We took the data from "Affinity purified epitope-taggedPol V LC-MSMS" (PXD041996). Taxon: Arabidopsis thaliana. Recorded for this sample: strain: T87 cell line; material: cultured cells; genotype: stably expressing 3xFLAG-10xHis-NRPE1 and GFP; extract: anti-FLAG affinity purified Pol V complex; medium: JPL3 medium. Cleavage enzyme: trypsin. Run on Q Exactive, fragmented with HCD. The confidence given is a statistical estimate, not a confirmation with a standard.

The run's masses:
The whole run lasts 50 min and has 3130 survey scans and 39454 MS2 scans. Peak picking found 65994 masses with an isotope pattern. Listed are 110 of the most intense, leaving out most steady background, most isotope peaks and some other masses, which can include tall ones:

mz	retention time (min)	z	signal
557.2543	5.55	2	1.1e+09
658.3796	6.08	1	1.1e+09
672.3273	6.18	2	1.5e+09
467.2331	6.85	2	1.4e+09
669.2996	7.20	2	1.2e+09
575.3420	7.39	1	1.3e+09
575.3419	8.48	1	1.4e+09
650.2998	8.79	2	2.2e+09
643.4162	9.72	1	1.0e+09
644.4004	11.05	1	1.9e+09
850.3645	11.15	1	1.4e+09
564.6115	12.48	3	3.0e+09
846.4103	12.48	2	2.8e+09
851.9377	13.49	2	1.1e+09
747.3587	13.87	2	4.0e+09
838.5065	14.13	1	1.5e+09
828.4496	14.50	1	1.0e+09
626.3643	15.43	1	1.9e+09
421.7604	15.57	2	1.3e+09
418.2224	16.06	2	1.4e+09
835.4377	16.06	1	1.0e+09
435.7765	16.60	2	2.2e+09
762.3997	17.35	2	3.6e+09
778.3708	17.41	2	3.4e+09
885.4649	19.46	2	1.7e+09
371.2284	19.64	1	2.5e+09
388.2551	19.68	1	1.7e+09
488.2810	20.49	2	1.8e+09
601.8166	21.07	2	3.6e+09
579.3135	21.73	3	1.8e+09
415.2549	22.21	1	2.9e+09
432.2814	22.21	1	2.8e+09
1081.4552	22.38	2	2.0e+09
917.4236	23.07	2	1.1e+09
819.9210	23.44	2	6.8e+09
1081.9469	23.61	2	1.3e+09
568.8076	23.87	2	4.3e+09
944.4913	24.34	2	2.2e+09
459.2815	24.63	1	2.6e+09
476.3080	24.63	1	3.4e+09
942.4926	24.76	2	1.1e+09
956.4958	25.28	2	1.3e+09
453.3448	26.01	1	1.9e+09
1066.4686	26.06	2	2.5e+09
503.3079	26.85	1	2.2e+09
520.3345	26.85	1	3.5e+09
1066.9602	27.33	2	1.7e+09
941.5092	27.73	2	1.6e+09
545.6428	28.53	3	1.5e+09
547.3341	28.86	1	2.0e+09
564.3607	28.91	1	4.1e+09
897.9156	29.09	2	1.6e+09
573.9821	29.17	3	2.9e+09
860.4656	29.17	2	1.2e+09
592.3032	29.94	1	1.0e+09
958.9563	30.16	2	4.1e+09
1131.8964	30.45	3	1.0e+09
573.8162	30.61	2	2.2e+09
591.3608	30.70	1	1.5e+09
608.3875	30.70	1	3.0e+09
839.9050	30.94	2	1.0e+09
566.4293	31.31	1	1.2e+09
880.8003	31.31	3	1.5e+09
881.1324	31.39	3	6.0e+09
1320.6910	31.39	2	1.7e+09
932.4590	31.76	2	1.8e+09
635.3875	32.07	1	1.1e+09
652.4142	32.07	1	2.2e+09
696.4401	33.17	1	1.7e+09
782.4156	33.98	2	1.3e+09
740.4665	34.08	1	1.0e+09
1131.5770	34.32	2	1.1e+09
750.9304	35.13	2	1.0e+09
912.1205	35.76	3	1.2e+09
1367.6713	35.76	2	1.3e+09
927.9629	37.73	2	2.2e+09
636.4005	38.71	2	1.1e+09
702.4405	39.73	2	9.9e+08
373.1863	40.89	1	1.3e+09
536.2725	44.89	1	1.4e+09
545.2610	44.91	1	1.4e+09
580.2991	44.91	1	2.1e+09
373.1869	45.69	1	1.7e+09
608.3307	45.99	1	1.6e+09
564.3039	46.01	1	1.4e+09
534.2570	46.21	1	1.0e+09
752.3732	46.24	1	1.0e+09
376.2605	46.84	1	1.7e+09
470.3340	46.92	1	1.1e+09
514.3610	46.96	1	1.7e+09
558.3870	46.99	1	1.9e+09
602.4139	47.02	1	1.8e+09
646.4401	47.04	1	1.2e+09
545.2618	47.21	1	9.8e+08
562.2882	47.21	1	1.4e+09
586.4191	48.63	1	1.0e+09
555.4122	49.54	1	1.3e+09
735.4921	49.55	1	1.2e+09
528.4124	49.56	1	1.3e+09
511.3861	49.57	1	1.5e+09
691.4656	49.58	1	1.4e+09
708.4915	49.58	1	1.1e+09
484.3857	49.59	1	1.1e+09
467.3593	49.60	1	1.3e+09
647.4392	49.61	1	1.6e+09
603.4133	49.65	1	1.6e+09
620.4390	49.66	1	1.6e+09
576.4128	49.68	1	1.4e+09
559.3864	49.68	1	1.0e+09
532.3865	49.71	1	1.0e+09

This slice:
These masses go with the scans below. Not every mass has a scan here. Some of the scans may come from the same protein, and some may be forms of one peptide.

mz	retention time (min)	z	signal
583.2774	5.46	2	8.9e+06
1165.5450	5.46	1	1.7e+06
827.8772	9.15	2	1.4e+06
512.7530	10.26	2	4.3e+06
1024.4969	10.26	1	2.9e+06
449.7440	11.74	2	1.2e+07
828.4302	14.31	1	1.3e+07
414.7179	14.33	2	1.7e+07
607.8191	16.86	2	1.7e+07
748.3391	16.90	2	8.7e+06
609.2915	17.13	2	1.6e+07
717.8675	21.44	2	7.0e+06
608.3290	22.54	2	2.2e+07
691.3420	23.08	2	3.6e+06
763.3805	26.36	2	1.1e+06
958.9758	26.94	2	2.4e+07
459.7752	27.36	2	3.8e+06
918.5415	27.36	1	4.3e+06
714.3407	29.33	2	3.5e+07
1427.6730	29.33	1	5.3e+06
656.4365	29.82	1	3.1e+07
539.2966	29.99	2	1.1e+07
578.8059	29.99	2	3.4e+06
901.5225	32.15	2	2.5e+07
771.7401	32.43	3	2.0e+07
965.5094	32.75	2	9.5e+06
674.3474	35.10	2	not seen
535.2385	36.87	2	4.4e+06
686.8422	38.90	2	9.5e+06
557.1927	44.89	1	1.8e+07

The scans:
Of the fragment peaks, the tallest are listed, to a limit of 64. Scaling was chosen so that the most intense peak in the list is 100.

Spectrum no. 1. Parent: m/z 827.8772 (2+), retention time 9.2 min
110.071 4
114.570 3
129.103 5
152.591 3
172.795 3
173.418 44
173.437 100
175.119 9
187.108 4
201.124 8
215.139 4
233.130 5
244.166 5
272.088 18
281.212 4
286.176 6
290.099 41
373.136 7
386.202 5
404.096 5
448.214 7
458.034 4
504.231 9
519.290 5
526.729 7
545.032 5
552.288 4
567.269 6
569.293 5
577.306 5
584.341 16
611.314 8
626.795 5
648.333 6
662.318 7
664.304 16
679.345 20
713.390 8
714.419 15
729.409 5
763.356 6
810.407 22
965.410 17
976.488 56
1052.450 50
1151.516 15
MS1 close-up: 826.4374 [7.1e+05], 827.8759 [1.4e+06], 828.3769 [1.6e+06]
Best hit: SSDITVSSDDEESKR
Posterior probability: 99%
Alternatives: none
From: Protein TORMOZ EMBRYO DEFECTIVE (TOZ, Q9LFE2)
Peaks accounted for: 175.119 y1; 272.088 b3-H2O; 290.099 b3; 504.231 b5; 519.290 y4; 526.729 y9^2; 626.795 y11^2; 648.333 y5; 763.356 y6; 965.410 y8; 1052.450 y9; 1151.516 y10

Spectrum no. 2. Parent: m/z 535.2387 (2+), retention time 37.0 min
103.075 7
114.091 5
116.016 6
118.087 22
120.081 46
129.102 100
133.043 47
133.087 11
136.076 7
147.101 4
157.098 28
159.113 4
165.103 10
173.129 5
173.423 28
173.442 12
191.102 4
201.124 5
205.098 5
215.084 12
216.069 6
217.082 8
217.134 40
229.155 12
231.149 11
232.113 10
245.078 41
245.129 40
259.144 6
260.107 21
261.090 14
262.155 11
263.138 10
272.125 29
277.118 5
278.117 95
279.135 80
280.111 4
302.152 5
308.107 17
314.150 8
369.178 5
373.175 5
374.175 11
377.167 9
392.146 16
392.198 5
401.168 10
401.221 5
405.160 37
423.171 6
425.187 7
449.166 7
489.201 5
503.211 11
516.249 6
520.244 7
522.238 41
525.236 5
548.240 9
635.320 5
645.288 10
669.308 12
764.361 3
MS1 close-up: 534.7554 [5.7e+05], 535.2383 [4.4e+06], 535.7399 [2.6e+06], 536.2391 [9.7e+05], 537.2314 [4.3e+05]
Best hit: GVDEFPFC[+57.0215]V
Posterior probability: 99%
Alternatives: none
From: Large ribosomal subunit protein uL16x (RPL10C, Q93W22) (or a close relative)
Peaks accounted for: 118.087 y1; 120.081 imm(F); 129.102 a2; 133.043 imm(C(cam)); 157.098 b2; 260.107 y2-H2O; 272.125 b3; 278.117 y2; 373.175 a4; 374.175 int(EFP); 392.146 int(DEF); 392.198 int(FPF); 401.168 b4; 405.160 int(PFC[+57.0215]); 425.187 y3; 489.201 int(DEFP); 520.244 a5; 522.238 y4; 548.240 b5; 645.288 b6; 669.308 y5

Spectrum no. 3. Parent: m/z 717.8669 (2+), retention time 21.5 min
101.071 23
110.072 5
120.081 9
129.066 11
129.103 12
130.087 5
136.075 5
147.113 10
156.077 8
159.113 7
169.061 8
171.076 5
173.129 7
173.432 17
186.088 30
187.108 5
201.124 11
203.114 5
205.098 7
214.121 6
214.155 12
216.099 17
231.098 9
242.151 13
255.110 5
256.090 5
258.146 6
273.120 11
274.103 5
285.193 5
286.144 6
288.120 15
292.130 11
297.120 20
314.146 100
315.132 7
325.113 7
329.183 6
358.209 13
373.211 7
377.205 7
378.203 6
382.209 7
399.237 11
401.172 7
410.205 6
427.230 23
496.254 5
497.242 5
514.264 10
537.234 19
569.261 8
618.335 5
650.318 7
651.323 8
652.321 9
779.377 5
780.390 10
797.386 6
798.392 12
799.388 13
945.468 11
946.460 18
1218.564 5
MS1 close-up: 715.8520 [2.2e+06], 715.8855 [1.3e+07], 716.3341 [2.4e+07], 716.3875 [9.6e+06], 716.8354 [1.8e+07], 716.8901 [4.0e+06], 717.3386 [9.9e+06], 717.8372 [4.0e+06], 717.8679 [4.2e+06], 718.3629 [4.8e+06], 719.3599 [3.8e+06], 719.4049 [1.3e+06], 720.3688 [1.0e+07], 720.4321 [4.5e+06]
Best hit: unassigned

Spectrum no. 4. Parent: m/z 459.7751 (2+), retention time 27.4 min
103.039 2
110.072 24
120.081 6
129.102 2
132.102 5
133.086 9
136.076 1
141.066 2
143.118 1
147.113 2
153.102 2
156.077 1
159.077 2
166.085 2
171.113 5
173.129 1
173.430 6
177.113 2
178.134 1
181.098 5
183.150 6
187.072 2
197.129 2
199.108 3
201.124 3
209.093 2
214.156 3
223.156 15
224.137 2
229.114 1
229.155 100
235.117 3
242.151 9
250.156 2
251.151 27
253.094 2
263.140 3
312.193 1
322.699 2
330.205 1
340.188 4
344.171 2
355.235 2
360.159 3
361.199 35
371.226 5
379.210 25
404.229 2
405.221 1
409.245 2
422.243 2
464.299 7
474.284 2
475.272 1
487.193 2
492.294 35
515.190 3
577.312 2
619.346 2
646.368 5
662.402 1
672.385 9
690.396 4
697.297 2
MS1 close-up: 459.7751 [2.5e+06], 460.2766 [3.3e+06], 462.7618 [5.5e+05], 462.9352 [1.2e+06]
Best hit: HLQLPTPI
Posterior probability: 99%
Alternatives: none
From: hypothetical protein (AT9943_LOCUS13494, A0A7G2EWY9)
Peaks accounted for: 110.072 imm(H); 132.102 y1; 171.113 int(PT-CO); 181.098 int(PT-H2O); 199.108 int(PT); 214.156 int(LQ-CO); 223.156 a2; 229.155 y2; 242.151 int(LQ); 251.151 b2; 312.193 y3-H2O; 330.205 y3; 355.235 int(LQL); 361.199 b3-H2O; 379.210 b3; 409.245 y4-H2O; 464.299 a4; 474.284 b4-H2O; 475.272 b4-NH3; 492.294 b4; 662.402 a6; 672.385 b6-H2O; 690.396 b6

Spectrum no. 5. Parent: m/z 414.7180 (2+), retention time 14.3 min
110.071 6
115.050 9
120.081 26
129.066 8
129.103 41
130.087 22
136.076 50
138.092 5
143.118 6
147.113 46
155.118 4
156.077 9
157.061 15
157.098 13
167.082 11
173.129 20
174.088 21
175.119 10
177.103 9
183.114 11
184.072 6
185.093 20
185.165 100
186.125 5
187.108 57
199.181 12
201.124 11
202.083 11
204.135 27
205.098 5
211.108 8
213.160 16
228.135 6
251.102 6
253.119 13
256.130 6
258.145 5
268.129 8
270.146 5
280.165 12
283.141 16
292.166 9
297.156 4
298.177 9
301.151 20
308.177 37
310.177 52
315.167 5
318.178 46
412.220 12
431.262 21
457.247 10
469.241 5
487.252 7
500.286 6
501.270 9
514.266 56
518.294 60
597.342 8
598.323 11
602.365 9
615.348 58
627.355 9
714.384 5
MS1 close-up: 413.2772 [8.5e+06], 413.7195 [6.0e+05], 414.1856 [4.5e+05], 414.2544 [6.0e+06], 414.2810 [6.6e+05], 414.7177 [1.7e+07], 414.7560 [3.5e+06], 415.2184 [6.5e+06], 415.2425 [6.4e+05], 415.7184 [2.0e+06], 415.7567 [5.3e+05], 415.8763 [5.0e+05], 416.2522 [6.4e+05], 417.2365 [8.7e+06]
Best hit: NSIGFYK
Posterior probability: 99%
Alternatives: none
From: hypothetical protein (AT9943_LOCUS13494, A0A7G2EWY9)
Peaks accounted for: 120.081 imm(F); 129.103 y1-H2O; 130.087 y1-NH3; 136.076 imm(Y); 147.113 y1; 174.088 a2; 184.072 b2-H2O; 202.083 b2; 258.145 int(SIG); 292.166 y2-H2O; 297.156 b3-H2O; 310.177 y2; 315.167 b3; 457.247 y3; 514.266 y4; 627.355 y5; 714.384 y6
Likely co-fragmented peptide: VLPSLNGK [z=2] - 204.135 y2; 213.160 b2; 318.178 y3; 431.262 y4; 518.294 y5; 615.348 y6

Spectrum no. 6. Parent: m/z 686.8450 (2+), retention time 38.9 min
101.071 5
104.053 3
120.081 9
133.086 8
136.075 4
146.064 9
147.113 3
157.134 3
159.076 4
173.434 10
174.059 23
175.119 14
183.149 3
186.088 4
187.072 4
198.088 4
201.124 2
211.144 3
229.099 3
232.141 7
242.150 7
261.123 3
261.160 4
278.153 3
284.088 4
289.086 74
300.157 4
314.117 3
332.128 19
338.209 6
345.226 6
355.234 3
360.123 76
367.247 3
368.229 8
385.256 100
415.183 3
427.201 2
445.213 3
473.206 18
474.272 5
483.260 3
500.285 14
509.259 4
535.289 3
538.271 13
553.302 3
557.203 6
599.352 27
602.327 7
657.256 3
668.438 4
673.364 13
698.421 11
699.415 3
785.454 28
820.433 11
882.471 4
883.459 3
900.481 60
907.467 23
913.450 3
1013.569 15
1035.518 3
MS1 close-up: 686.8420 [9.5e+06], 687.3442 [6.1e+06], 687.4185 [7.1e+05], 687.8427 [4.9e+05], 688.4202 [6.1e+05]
Best hit: [+42.0106]-MDAIDSVVDPLR
Posterior probability: 99%
Alternatives: none
From: Protein transport protein Sec61 subunit gamma-1 (SEC61G1, P0DI74)
Peaks accounted for: 104.053 imm(M); 146.064 a1; 159.076 int(DA-CO); 174.059 b1; 175.119 y1; 183.149 int(PL-CO); 187.072 int(DA); 211.144 int(PL); 289.086 b2; 300.157 int(DAI); 332.128 a3; 360.123 b3; 367.247 y3-H2O; 368.229 y3-NH3; 385.256 y3; 415.183 int(DAID); 445.213 a4; 473.206 b4; 483.260 y4-NH3; 500.285 y4; 599.352 y5; 657.256 b6-H2O; 698.421 y6; 785.454 y7; 882.471 y8-H2O; 883.459 y8-NH3; 900.481 y8; 1013.569 y9

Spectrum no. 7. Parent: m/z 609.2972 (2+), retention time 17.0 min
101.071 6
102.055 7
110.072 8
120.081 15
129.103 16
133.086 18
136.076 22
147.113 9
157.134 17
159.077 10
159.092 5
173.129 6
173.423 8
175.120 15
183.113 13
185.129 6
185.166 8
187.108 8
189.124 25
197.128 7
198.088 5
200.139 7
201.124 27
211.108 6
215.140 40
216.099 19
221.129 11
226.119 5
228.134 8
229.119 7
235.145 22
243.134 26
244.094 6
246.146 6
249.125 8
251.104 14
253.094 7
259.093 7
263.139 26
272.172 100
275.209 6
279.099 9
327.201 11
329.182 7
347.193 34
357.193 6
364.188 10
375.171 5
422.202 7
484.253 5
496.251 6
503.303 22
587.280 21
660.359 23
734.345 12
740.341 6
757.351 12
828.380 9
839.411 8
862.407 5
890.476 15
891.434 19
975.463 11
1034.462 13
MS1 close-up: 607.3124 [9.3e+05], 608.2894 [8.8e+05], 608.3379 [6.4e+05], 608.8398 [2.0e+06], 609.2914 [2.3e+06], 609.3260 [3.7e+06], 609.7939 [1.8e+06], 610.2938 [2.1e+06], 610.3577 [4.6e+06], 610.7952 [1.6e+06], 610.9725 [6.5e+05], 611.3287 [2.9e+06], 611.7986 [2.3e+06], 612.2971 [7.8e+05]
Best hit: IEFAGSEPDPR
Posterior probability: 99%
Alternatives: none
From: Pentatricopeptide repeat-containing protein At3g61520, mitochondrial (At3g61520, Q9M316) (or a close relative)
Peaks accounted for: 102.055 imm(E); 120.081 imm(F); 175.120 y1; 198.088 int(AGS-H2O); 215.140 a2; 216.099 int(AGS); 243.134 b2; 272.172 y2; 484.253 y4; 587.280 b6-H2O; 734.345 b7; 757.351 y7; 828.380 y8; 975.463 y9

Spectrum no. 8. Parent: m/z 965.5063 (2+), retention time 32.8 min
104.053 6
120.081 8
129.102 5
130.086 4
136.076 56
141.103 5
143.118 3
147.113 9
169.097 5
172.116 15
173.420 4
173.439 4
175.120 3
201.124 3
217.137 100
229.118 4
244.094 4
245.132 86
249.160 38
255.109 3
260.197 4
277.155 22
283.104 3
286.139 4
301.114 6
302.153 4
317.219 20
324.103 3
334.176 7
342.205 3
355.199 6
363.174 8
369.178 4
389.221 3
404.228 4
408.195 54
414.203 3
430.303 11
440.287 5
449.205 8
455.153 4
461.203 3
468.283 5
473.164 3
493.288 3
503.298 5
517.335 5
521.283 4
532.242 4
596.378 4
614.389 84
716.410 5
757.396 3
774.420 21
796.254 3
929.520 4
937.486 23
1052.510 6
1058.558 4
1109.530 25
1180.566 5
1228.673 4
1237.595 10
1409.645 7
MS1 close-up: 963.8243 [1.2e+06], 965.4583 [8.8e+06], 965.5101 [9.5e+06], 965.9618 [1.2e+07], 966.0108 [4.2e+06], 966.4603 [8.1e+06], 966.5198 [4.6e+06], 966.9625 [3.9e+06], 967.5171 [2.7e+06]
Best hit: APFTN[+0.9840]GLGLENVNVVTQR
Posterior probability: 75%
Alternatives: none
From: Dihydrolipoyl dehydrogenase 1, chloroplastic (LPD1, A8MS68), if the peptide is right
Peaks accounted for: 120.081 imm(F); 141.103 a2; 169.097 b2; 175.120 y1; 404.228 y3; 503.298 y4; 532.242 b5; 716.410 y6; 757.396 y14^2; 929.520 y8; 1058.558 y9; 1228.673 y11

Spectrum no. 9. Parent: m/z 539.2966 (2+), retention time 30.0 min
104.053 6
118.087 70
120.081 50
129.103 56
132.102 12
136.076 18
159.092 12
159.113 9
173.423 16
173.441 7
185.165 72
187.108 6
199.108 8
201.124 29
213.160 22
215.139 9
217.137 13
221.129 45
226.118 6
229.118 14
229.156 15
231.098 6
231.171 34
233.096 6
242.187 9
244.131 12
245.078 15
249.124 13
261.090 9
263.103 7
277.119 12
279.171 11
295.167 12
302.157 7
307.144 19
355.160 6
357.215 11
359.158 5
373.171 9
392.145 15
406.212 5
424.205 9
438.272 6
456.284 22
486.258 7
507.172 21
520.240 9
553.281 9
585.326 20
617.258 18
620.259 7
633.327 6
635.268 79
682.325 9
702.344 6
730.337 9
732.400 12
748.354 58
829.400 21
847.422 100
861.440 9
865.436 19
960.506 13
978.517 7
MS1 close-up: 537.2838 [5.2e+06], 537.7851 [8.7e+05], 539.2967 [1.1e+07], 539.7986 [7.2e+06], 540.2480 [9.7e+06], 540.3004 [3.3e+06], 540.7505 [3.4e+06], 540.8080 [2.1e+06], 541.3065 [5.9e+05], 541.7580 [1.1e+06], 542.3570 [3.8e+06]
Best hit: VLKDEFDLV
Posterior probability: 99%
Alternatives: none
From: hypothetical protein (AT9943_LOCUS13494, A0A7G2EWY9)
Peaks accounted for: 118.087 y1; 120.081 imm(F); 185.165 a2; 213.160 b2; 231.171 y2; 355.160 int(KDE-H2O); 357.215 int(LKD); 373.171 int(KDE); 392.145 int(DEF); 438.272 b4-H2O; 456.284 b4; 486.258 int(LKDE); 507.172 int(DEFD); 520.240 int(KDEF); 585.326 b5; 732.400 b6; 847.422 b7; 865.436 y7; 960.506 b8; 978.517 y8

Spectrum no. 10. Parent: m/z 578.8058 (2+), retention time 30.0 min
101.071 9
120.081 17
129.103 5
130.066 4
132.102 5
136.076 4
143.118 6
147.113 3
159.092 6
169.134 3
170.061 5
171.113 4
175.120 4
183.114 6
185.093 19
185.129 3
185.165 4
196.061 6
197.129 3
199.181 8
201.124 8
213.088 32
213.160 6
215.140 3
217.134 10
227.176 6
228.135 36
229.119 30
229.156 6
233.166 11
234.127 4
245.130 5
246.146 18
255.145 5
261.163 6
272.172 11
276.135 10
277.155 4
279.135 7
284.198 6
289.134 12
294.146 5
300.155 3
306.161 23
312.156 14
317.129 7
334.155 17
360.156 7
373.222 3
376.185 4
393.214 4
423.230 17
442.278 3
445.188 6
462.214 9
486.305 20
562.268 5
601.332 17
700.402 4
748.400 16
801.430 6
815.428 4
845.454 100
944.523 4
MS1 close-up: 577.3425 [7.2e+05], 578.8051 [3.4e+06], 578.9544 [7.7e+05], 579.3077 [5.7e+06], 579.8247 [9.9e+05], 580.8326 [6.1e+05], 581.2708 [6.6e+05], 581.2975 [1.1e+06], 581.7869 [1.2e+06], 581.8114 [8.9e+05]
Best hit: DPVPFDLTPR
Posterior probability: 99%
Alternatives: none
From: Pyruvate decarboxylase 4 (PDC4, Q9M040)
Peaks accounted for: 120.081 imm(F); 169.134 int(PV-CO); 175.120 y1; 185.093 a2; 197.129 int(PV); 201.124 int(DL-CO); 213.088 b2; 215.140 int(LT); 217.134 int(PF-CO); 229.119 int(DL); 245.130 int(PF); 255.145 y2-NH3; 272.172 y2; 294.146 b3-H2O; 312.156 b3; 360.156 int(PFD); 373.222 y3; 376.185 int(FDL); 423.230 y7^2; 486.305 y4; 601.332 y5; 748.400 y6; 845.454 y7; 944.523 y8

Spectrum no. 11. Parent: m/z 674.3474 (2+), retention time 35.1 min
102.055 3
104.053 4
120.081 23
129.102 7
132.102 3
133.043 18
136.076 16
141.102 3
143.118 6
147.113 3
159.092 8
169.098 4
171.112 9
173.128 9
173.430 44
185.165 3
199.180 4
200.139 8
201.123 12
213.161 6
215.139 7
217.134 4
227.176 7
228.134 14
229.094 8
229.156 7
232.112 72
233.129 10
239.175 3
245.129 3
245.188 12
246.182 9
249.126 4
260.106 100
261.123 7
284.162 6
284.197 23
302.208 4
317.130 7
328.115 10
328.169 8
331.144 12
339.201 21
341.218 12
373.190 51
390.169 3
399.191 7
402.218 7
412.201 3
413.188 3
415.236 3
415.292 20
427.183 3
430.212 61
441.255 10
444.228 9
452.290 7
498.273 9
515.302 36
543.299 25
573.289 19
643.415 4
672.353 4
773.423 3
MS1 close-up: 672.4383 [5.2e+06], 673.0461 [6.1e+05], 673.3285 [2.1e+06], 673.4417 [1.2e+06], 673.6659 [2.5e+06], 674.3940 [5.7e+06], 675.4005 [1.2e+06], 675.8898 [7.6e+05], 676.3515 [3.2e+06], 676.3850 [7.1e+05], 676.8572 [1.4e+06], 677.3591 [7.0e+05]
Best hit: no peptide assigned

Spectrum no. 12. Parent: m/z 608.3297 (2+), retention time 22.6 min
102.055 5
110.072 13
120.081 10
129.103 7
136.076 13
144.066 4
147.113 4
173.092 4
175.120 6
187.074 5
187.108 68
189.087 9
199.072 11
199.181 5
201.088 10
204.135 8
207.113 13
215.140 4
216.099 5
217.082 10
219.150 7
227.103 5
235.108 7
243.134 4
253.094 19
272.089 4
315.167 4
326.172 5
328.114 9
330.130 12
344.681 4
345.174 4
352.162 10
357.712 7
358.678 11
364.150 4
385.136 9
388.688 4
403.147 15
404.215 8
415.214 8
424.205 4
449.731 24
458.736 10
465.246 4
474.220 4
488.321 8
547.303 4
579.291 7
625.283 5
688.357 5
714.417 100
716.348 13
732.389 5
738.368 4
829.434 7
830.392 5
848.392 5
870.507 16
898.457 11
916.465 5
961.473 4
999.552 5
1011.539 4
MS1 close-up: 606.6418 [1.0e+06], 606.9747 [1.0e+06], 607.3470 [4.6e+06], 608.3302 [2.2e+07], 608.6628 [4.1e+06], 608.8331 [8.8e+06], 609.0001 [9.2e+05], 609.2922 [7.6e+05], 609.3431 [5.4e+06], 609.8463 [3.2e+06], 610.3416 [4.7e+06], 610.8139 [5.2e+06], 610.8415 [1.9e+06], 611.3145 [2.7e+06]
Best hit: DHVLNHLSIPA
Posterior probability: 99%
Alternatives: none
From: Dihydrolipoyl dehydrogenase 1, chloroplastic (LPD1, A8MS68) (or a close relative)
Peaks accounted for: 110.072 imm(H); 187.108 y2; 253.094 b2; 352.162 b3; 358.678 b6^2; 449.731 b8-H2O^2; 458.736 b8^2; 465.246 b4; 579.291 b5; 688.357 a6; 716.348 b6; 829.434 b7; 898.457 b8-H2O; 916.465 b8; 1011.539 b9-H2O

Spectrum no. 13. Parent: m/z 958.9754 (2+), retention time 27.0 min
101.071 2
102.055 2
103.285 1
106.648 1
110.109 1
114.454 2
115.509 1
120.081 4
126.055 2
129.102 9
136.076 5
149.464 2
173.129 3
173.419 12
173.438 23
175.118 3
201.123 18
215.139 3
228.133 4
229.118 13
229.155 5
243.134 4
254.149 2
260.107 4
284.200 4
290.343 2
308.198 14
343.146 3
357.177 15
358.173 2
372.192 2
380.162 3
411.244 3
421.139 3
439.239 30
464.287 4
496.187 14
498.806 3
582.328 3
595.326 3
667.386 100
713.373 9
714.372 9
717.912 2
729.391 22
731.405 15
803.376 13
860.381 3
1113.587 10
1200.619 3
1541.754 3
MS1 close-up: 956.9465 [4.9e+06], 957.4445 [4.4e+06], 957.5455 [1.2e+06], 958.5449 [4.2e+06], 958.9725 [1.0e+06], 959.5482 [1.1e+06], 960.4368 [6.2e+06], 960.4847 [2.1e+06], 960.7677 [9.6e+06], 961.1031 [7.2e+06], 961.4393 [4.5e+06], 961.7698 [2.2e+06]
Best hit: no reliable match

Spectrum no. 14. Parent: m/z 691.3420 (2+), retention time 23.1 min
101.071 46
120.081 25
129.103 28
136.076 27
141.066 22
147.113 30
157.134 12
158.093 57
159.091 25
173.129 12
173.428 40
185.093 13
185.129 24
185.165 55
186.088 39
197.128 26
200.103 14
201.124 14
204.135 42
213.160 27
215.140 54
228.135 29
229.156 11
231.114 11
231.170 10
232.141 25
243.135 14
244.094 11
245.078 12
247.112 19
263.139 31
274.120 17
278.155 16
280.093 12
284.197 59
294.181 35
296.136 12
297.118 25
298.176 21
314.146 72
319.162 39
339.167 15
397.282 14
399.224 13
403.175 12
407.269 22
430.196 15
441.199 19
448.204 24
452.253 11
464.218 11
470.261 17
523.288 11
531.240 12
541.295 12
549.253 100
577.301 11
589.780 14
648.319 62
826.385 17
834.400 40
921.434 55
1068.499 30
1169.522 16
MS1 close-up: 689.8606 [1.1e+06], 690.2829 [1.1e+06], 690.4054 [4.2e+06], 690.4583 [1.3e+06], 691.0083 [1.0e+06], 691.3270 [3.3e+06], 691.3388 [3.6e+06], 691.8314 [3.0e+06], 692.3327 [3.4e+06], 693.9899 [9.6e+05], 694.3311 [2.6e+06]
Best hit: LVGYNEEIADMK
Posterior probability: 90%
Alternatives: none
From: Protein TORMOZ EMBRYO DEFECTIVE (TOZ, Q9LFE2)
Peaks accounted for: 129.103 y1-H2O; 136.076 imm(Y); 147.113 y1; 185.165 a2; 213.160 b2; 278.155 y2; 464.218 y4; 577.301 y5; 1169.522 y10

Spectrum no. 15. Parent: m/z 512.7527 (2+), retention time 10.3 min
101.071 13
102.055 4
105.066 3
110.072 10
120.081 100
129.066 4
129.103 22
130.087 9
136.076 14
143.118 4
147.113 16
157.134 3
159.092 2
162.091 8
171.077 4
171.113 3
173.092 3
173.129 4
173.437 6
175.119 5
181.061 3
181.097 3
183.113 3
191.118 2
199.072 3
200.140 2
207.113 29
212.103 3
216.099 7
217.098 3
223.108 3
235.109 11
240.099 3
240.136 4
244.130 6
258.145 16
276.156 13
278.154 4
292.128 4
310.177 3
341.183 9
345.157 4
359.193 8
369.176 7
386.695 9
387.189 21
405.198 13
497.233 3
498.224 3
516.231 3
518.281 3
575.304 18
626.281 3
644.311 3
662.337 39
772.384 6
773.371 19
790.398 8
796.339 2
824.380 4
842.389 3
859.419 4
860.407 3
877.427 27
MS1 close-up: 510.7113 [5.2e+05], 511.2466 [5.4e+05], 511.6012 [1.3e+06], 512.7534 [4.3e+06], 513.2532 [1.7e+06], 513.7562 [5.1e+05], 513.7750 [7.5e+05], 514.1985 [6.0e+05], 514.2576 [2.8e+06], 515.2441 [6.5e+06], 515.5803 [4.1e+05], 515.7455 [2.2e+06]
Best hit: FSQSGIEEK
Posterior probability: 99%
Alternatives: none
From: Histidine biosynthesis bifunctional protein hisIE, chloroplastic (HISN2, O82768)
Peaks accounted for: 101.071 imm(Q); 102.055 imm(E); 120.081 imm(F); 129.103 y1-H2O; 130.087 y1-NH3; 143.118 int(GI-CO); 147.113 y1; 171.113 int(GI); 207.113 a2; 216.099 int(SQ); 217.098 b2-H2O; 235.109 b2; 258.145 y2-H2O; 276.156 y2; 345.157 b3-H2O; 386.695 y7-H2O^2; 387.189 y3-H2O; 405.198 y3; 518.281 y4; 575.304 y5; 662.337 y6; 772.384 y7-H2O; 773.371 y7-NH3; 790.398 y7; 859.419 y8-H2O; 860.407 y8-NH3; 877.427 y8

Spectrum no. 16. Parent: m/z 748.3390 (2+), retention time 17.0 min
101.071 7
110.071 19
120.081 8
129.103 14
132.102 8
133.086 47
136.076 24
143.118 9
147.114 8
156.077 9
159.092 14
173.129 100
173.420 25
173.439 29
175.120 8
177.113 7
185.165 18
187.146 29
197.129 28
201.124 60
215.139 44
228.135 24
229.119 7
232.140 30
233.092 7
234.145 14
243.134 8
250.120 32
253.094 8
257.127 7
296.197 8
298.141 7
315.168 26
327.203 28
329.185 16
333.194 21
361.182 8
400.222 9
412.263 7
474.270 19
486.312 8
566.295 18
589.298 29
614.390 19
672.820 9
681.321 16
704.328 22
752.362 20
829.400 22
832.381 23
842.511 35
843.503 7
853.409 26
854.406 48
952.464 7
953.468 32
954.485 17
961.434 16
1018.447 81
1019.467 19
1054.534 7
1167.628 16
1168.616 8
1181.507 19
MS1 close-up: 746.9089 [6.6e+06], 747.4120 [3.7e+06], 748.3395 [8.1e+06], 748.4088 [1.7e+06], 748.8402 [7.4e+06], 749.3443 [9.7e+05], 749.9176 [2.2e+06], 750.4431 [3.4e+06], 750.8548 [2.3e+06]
Best hit: SLNYGEQDDLEGR
Posterior probability: 99%
Alternatives: none
From: At2g16660/T24I21.7 (At2g16660, Q9SLF1)
Peaks accounted for: 101.071 imm(Q); 136.076 imm(Y); 173.129 a2; 175.120 y1; 201.124 b2; 232.140 y2; 298.141 b3-NH3; 315.168 b3; 361.182 y3; 474.270 y4; 589.298 y5; 704.328 y6; 832.381 y7; 961.434 y8; 1018.447 y9; 1181.507 y10

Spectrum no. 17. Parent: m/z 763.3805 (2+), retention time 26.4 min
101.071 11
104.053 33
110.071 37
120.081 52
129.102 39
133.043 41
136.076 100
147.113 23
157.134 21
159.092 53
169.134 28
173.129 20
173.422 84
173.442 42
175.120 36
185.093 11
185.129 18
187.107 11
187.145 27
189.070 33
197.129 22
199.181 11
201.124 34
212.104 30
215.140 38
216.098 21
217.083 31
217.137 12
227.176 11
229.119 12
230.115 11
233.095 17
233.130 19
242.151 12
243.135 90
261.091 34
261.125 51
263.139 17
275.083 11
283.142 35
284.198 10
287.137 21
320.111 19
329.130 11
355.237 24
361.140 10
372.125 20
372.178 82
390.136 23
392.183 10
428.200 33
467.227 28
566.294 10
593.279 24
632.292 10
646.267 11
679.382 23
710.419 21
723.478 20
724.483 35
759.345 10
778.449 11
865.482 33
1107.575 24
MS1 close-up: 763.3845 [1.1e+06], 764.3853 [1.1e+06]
Best hit: MGMVNQSVLVYER
Posterior probability: 99%
Alternatives: none
From: Pentatricopeptide repeat-containing protein At3g61520, mitochondrial (At3g61520, Q9M316) (or a close relative)
Peaks accounted for: 101.071 imm(Q); 104.053 imm(M); 136.076 imm(Y); 175.120 y1; 189.070 b2; 287.137 y2-NH3; 320.111 b3; 392.183 int(VYE); 467.227 y3; 566.294 y4; 679.382 y5; 778.449 y6; 865.482 y7; 1107.575 y9

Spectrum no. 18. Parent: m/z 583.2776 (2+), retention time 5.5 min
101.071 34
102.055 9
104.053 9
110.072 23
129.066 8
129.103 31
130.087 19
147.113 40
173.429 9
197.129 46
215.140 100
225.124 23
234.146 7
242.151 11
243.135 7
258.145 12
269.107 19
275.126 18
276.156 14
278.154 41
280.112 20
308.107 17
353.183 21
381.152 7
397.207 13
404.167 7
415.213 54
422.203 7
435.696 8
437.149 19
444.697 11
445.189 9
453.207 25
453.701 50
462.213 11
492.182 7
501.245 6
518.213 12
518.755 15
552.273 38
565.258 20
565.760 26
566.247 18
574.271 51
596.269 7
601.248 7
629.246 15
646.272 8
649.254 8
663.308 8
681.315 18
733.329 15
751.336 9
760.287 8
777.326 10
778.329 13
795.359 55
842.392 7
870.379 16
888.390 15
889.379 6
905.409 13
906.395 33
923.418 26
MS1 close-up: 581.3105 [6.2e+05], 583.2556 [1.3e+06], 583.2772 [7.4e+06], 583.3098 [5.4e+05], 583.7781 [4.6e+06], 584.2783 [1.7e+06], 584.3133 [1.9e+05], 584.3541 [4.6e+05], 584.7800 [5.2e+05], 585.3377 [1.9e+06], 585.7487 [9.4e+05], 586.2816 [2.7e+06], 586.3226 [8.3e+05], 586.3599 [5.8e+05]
Best hit: ELQNEHHMK
Posterior probability: 99%
Alternatives: none
From: Dihydrolipoyl dehydrogenase 1, chloroplastic (LPD1, A8MS68) (or a close relative)
Peaks accounted for: 101.071 imm(Q); 102.055 a1; 104.053 imm(M); 110.072 imm(H); 129.103 y1-H2O; 130.087 y1-NH3; 147.113 y1; 215.140 a2; 225.124 b2-H2O; 242.151 int(LQ); 243.135 b2; 269.107 int(HM); 275.126 int(HH); 278.154 y2; 353.183 b3-H2O; 381.152 int(NEH); 404.167 int(EHH); 415.213 y3; 435.696 b7-H2O^2; 453.207 y7-H2O^2; 453.701 y7-NH3^2; 462.213 y7^2; 518.213 int(NEHH); 518.755 y8^2; 552.273 y4; 574.271 precursor-H2O^2; 596.269 b5-H2O; 663.308 y5-H2O; 681.315 y5; 733.329 b6-H2O; 751.336 b6; 778.329 y6-NH3; 795.359 y6; 888.390 b7; 905.409 y7-H2O; 906.395 y7-NH3; 923.418 y7

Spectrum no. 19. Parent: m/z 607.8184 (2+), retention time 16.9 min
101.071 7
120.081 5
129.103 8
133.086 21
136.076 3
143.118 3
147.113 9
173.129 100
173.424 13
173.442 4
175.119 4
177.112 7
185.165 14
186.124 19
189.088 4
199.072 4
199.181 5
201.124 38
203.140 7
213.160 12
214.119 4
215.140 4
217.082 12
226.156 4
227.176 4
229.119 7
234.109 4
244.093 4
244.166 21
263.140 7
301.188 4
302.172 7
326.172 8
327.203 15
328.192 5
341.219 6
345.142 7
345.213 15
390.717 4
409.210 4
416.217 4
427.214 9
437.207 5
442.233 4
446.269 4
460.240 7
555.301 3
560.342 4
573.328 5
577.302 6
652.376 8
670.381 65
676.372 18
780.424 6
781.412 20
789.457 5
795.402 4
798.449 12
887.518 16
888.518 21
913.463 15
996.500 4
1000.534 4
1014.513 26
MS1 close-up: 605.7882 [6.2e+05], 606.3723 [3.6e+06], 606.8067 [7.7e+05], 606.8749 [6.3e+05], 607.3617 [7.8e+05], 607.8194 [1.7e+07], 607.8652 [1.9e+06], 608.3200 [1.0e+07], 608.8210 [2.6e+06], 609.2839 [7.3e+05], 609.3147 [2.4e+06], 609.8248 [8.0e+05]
Best hit: SLTDQPLDTPK
Posterior probability: 99%
Alternatives: none
From: Methyltransferase type 11 domain-containing protein (Q9LUT4)
Peaks accounted for: 101.071 imm(Q); 129.103 y1-H2O; 147.113 y1; 173.129 a2; 189.088 int(TD-CO); 199.072 int(TD-H2O); 201.124 b2; 215.140 int(LT); 217.082 int(TD); 226.156 y2-H2O; 229.119 int(LD); 244.093 int(DQ); 244.166 y2; 302.172 b3; 326.172 int(PLD); 327.203 y3-H2O; 328.192 y3-NH3; 345.142 int(TDQ); 345.213 y3; 390.717 y7-H2O^2; 442.233 y4-H2O; 460.240 y4; 555.301 y10-H2O^2; 573.328 y5; 652.376 y6-H2O; 670.381 y6; 780.424 y7-H2O; 781.412 y7-NH3; 798.449 y7; 913.463 y8; 996.500 y9-H2O; 1014.513 y9

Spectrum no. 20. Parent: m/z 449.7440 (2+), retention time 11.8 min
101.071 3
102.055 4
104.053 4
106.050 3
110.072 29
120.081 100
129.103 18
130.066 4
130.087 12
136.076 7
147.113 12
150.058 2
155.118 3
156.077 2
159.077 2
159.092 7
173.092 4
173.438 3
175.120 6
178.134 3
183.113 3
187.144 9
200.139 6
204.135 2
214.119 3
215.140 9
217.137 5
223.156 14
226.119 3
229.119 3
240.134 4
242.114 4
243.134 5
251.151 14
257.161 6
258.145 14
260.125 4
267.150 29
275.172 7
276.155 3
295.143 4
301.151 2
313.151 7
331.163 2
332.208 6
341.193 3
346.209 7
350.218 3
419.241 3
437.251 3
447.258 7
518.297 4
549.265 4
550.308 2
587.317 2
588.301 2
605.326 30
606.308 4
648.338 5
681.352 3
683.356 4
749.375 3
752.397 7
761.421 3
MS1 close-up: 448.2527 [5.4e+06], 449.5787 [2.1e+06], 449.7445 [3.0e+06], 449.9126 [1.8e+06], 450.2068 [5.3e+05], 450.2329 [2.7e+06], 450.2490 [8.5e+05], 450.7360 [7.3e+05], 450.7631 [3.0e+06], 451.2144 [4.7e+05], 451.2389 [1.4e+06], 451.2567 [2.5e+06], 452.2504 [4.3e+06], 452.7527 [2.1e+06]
Best hit: HLVSWEK
Posterior probability: 99%
Alternatives: none
From: Large ribosomal subunit protein uL16x (RPL10C, Q93W22) (or a close relative)
Peaks accounted for: 102.055 imm(E); 110.072 imm(H); 129.103 y1-H2O; 130.087 y1-NH3; 147.113 y1; 159.092 imm(W); 223.156 a2; 251.151 b2; 258.145 y2-H2O; 276.155 y2; 332.208 b3-H2O; 350.218 b3; 419.241 b4-H2O; 437.251 b4; 549.265 y4; 605.326 b5-H2O; 648.338 y5; 761.421 y6

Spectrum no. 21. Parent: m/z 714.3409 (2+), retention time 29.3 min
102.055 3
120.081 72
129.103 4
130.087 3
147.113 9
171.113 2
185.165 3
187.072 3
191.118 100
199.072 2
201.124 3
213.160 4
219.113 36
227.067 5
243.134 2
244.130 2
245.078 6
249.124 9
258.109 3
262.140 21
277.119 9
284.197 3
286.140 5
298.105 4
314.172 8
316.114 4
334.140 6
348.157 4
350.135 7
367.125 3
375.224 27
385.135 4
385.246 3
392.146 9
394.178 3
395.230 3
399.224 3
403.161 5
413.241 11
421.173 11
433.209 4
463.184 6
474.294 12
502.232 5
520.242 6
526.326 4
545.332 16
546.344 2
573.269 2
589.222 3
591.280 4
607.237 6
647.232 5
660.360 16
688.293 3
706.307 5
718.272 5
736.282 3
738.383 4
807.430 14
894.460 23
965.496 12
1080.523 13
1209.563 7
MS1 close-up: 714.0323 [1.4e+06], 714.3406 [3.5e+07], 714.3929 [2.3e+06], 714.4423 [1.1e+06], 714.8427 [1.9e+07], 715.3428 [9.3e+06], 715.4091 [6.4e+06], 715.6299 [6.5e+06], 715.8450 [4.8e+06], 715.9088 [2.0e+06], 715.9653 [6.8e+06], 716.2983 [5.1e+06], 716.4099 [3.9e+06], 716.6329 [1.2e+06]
Best hit: AFEDASFDAVIDK
Posterior probability: 99%
Alternatives: none
From: Methyltransferase type 11 domain-containing protein (Q9LUT4)
Peaks accounted for: 102.055 imm(E); 120.081 imm(F); 129.103 y1-H2O; 130.087 y1-NH3; 147.113 y1; 171.113 int(AV); 185.165 int(VI-CO); 187.072 int(DA); 191.118 a2; 213.160 int(VI); 219.113 b2; 227.067 int(ED-H2O); 244.130 y2-H2O; 245.078 int(ED); 249.124 int(FE-CO); 262.140 y2; 277.119 int(FE); 284.197 int(AVI); 286.140 int(DAV); 298.105 int(EDA-H2O); 316.114 int(EDA); 334.140 int(FDA); 348.157 b3; 350.135 int(SFD); 375.224 y3; 392.146 int(FED); 399.224 int(DAVI); 421.173 int(DASF); 433.209 int(FDAV); 463.184 b4; 474.294 y4; 545.332 y5; 660.360 y6; 807.430 y7; 894.460 y8; 965.496 y9; 1080.523 y10; 1209.563 y11

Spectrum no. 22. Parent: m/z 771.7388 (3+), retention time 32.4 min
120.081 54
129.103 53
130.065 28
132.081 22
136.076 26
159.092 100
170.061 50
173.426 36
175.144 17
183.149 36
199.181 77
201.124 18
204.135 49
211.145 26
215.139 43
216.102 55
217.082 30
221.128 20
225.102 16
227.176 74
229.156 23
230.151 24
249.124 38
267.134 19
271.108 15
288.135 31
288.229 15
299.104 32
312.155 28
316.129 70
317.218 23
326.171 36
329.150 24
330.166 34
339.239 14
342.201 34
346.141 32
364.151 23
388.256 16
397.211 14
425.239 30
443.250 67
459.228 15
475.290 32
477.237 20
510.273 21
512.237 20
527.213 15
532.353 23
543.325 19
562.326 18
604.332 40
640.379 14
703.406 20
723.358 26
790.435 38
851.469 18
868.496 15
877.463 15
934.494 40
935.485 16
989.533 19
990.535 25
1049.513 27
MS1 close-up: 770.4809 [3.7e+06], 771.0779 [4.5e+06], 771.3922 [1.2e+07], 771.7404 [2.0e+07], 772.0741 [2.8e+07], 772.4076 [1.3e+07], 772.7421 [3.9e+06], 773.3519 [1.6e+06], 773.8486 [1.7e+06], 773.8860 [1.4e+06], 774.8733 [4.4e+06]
Best hit: WELTKPLPLDADGSSVESAIGK
Posterior probability: 99%
Alternatives: none
From: Methyltransferase type 11 domain-containing protein (Q9LUT4)
Peaks accounted for: 129.103 y1-H2O; 159.092 imm(W); 204.135 y2; 288.135 a2; 316.129 b2; 317.218 y3; 326.171 int(PLD); 339.239 int(KPL); 388.256 y4; 397.211 int(PLDA); 459.228 y10-NH3^2; 475.290 y5; 512.237 int(PLDAD); 604.332 y6; 703.406 y7; 723.358 y15^2; 790.435 y8; 851.469 b7-NH3; 868.496 b7; 877.463 y9; 934.494 y10; 990.535 y20-H2O^2; 1049.513 y11

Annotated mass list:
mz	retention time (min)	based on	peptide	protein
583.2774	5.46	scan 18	ELQNEHHMK	LPD1 (or a close relative)
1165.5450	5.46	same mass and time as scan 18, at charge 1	ELQNEHHMK	LPD1 (or a close relative)
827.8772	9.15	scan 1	SSDITVSSDDEESKR	TOZ
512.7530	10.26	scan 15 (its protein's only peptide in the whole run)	FSQSGIEEK	HISN2 (rests on one peptide)
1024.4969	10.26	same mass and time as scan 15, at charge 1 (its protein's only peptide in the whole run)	FSQSGIEEK	HISN2 (rests on one peptide)
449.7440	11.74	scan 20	HLVSWEK	RPL10C (or a close relative)
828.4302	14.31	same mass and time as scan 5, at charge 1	NSIGFYK	hypothetical protein (A0A7G2EWY9)
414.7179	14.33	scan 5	NSIGFYK	hypothetical protein (A0A7G2EWY9)
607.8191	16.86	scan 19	SLTDQPLDTPK	Methyltransferase type 11 domain-containing protein (Q9LUT4)
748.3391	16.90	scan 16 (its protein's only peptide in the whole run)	SLNYGEQDDLEGR	At2g16660/T24I21.7 (Q9SLF1) (rests on one peptide)
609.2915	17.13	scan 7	IEFAGSEPDPR	At3g61520 (or a close relative)
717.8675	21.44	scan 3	no label	-
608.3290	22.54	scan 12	DHVLNHLSIPA	LPD1 (or a close relative)
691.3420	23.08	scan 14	LVGYNEEIADMK	TOZ
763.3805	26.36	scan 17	MGMVNQSVLVYER	At3g61520 (or a close relative)
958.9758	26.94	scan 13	no label	-
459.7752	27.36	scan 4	HLQLPTPI	hypothetical protein (A0A7G2EWY9)
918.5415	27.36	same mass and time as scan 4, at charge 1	HLQLPTPI	hypothetical protein (A0A7G2EWY9)
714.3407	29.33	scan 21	AFEDASFDAVIDK	Methyltransferase type 11 domain-containing protein (Q9LUT4)
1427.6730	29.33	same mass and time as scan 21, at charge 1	AFEDASFDAVIDK	Methyltransferase type 11 domain-containing protein (Q9LUT4)
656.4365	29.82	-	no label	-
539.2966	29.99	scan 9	VLKDEFDLV	hypothetical protein (A0A7G2EWY9)
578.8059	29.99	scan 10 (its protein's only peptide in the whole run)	DPVPFDLTPR	PDC4 (rests on one peptide)
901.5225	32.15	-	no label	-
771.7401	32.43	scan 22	WELTKPLPLDADGSSVESAIGK	Methyltransferase type 11 domain-containing protein (Q9LUT4)
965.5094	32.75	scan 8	APFTN[+0.9840]GLGLENVNVVTQR (uncertain)	LPD1, if the peptide is right
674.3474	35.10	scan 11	no label	-
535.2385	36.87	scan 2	GVDEFPFC[+57.0215]V	RPL10C (or a close relative)
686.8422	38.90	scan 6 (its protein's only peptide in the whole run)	[+42.0106]-MDAIDSVVDPLR	SEC61G1 (rests on one peptide)
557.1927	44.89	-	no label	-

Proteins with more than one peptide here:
- Scans 1 and 14: 2 peptides of Protein TORMOZ EMBRYO DEFECTIVE (TOZ, Q9LFE2). These scans cover residues 297-311 and 354-365 of its 876 residues.
- Scans 2 and 20: 2 peptides of Large ribosomal subunit protein uL16x (RPL10C, Q93W22). These scans cover residues 42-57 of its 221 residues. Each could also come from a close relative.
- Scans 4, 5 and 9: 3 peptides of hypothetical protein (AT9943_LOCUS13494, A0A7G2EWY9). These scans cover residues 419-425, 563-571 and 805-812 of its 880 residues.
- Scans 7 and 17: 2 peptides of Pentatricopeptide repeat-containing protein At3g61520, mitochondrial (At3g61520, Q9M316). These scans cover residues 123-133 and 165-177 of its 766 residues. Each could also come from a close relative.
- Scans 12 and 18: 2 peptides of Dihydrolipoyl dehydrogenase 1, chloroplastic (LPD1, A8MS68). These scans cover residues 144-152 and 429-439 of its 623 residues. Each could also come from a close relative. Scan 8 may belong here too.
- Scans 19, 21 and 22: 3 peptides of Methyltransferase type 11 domain-containing protein (Q9LUT4). These scans cover residues 290-302 and 364-396 of its 419 residues.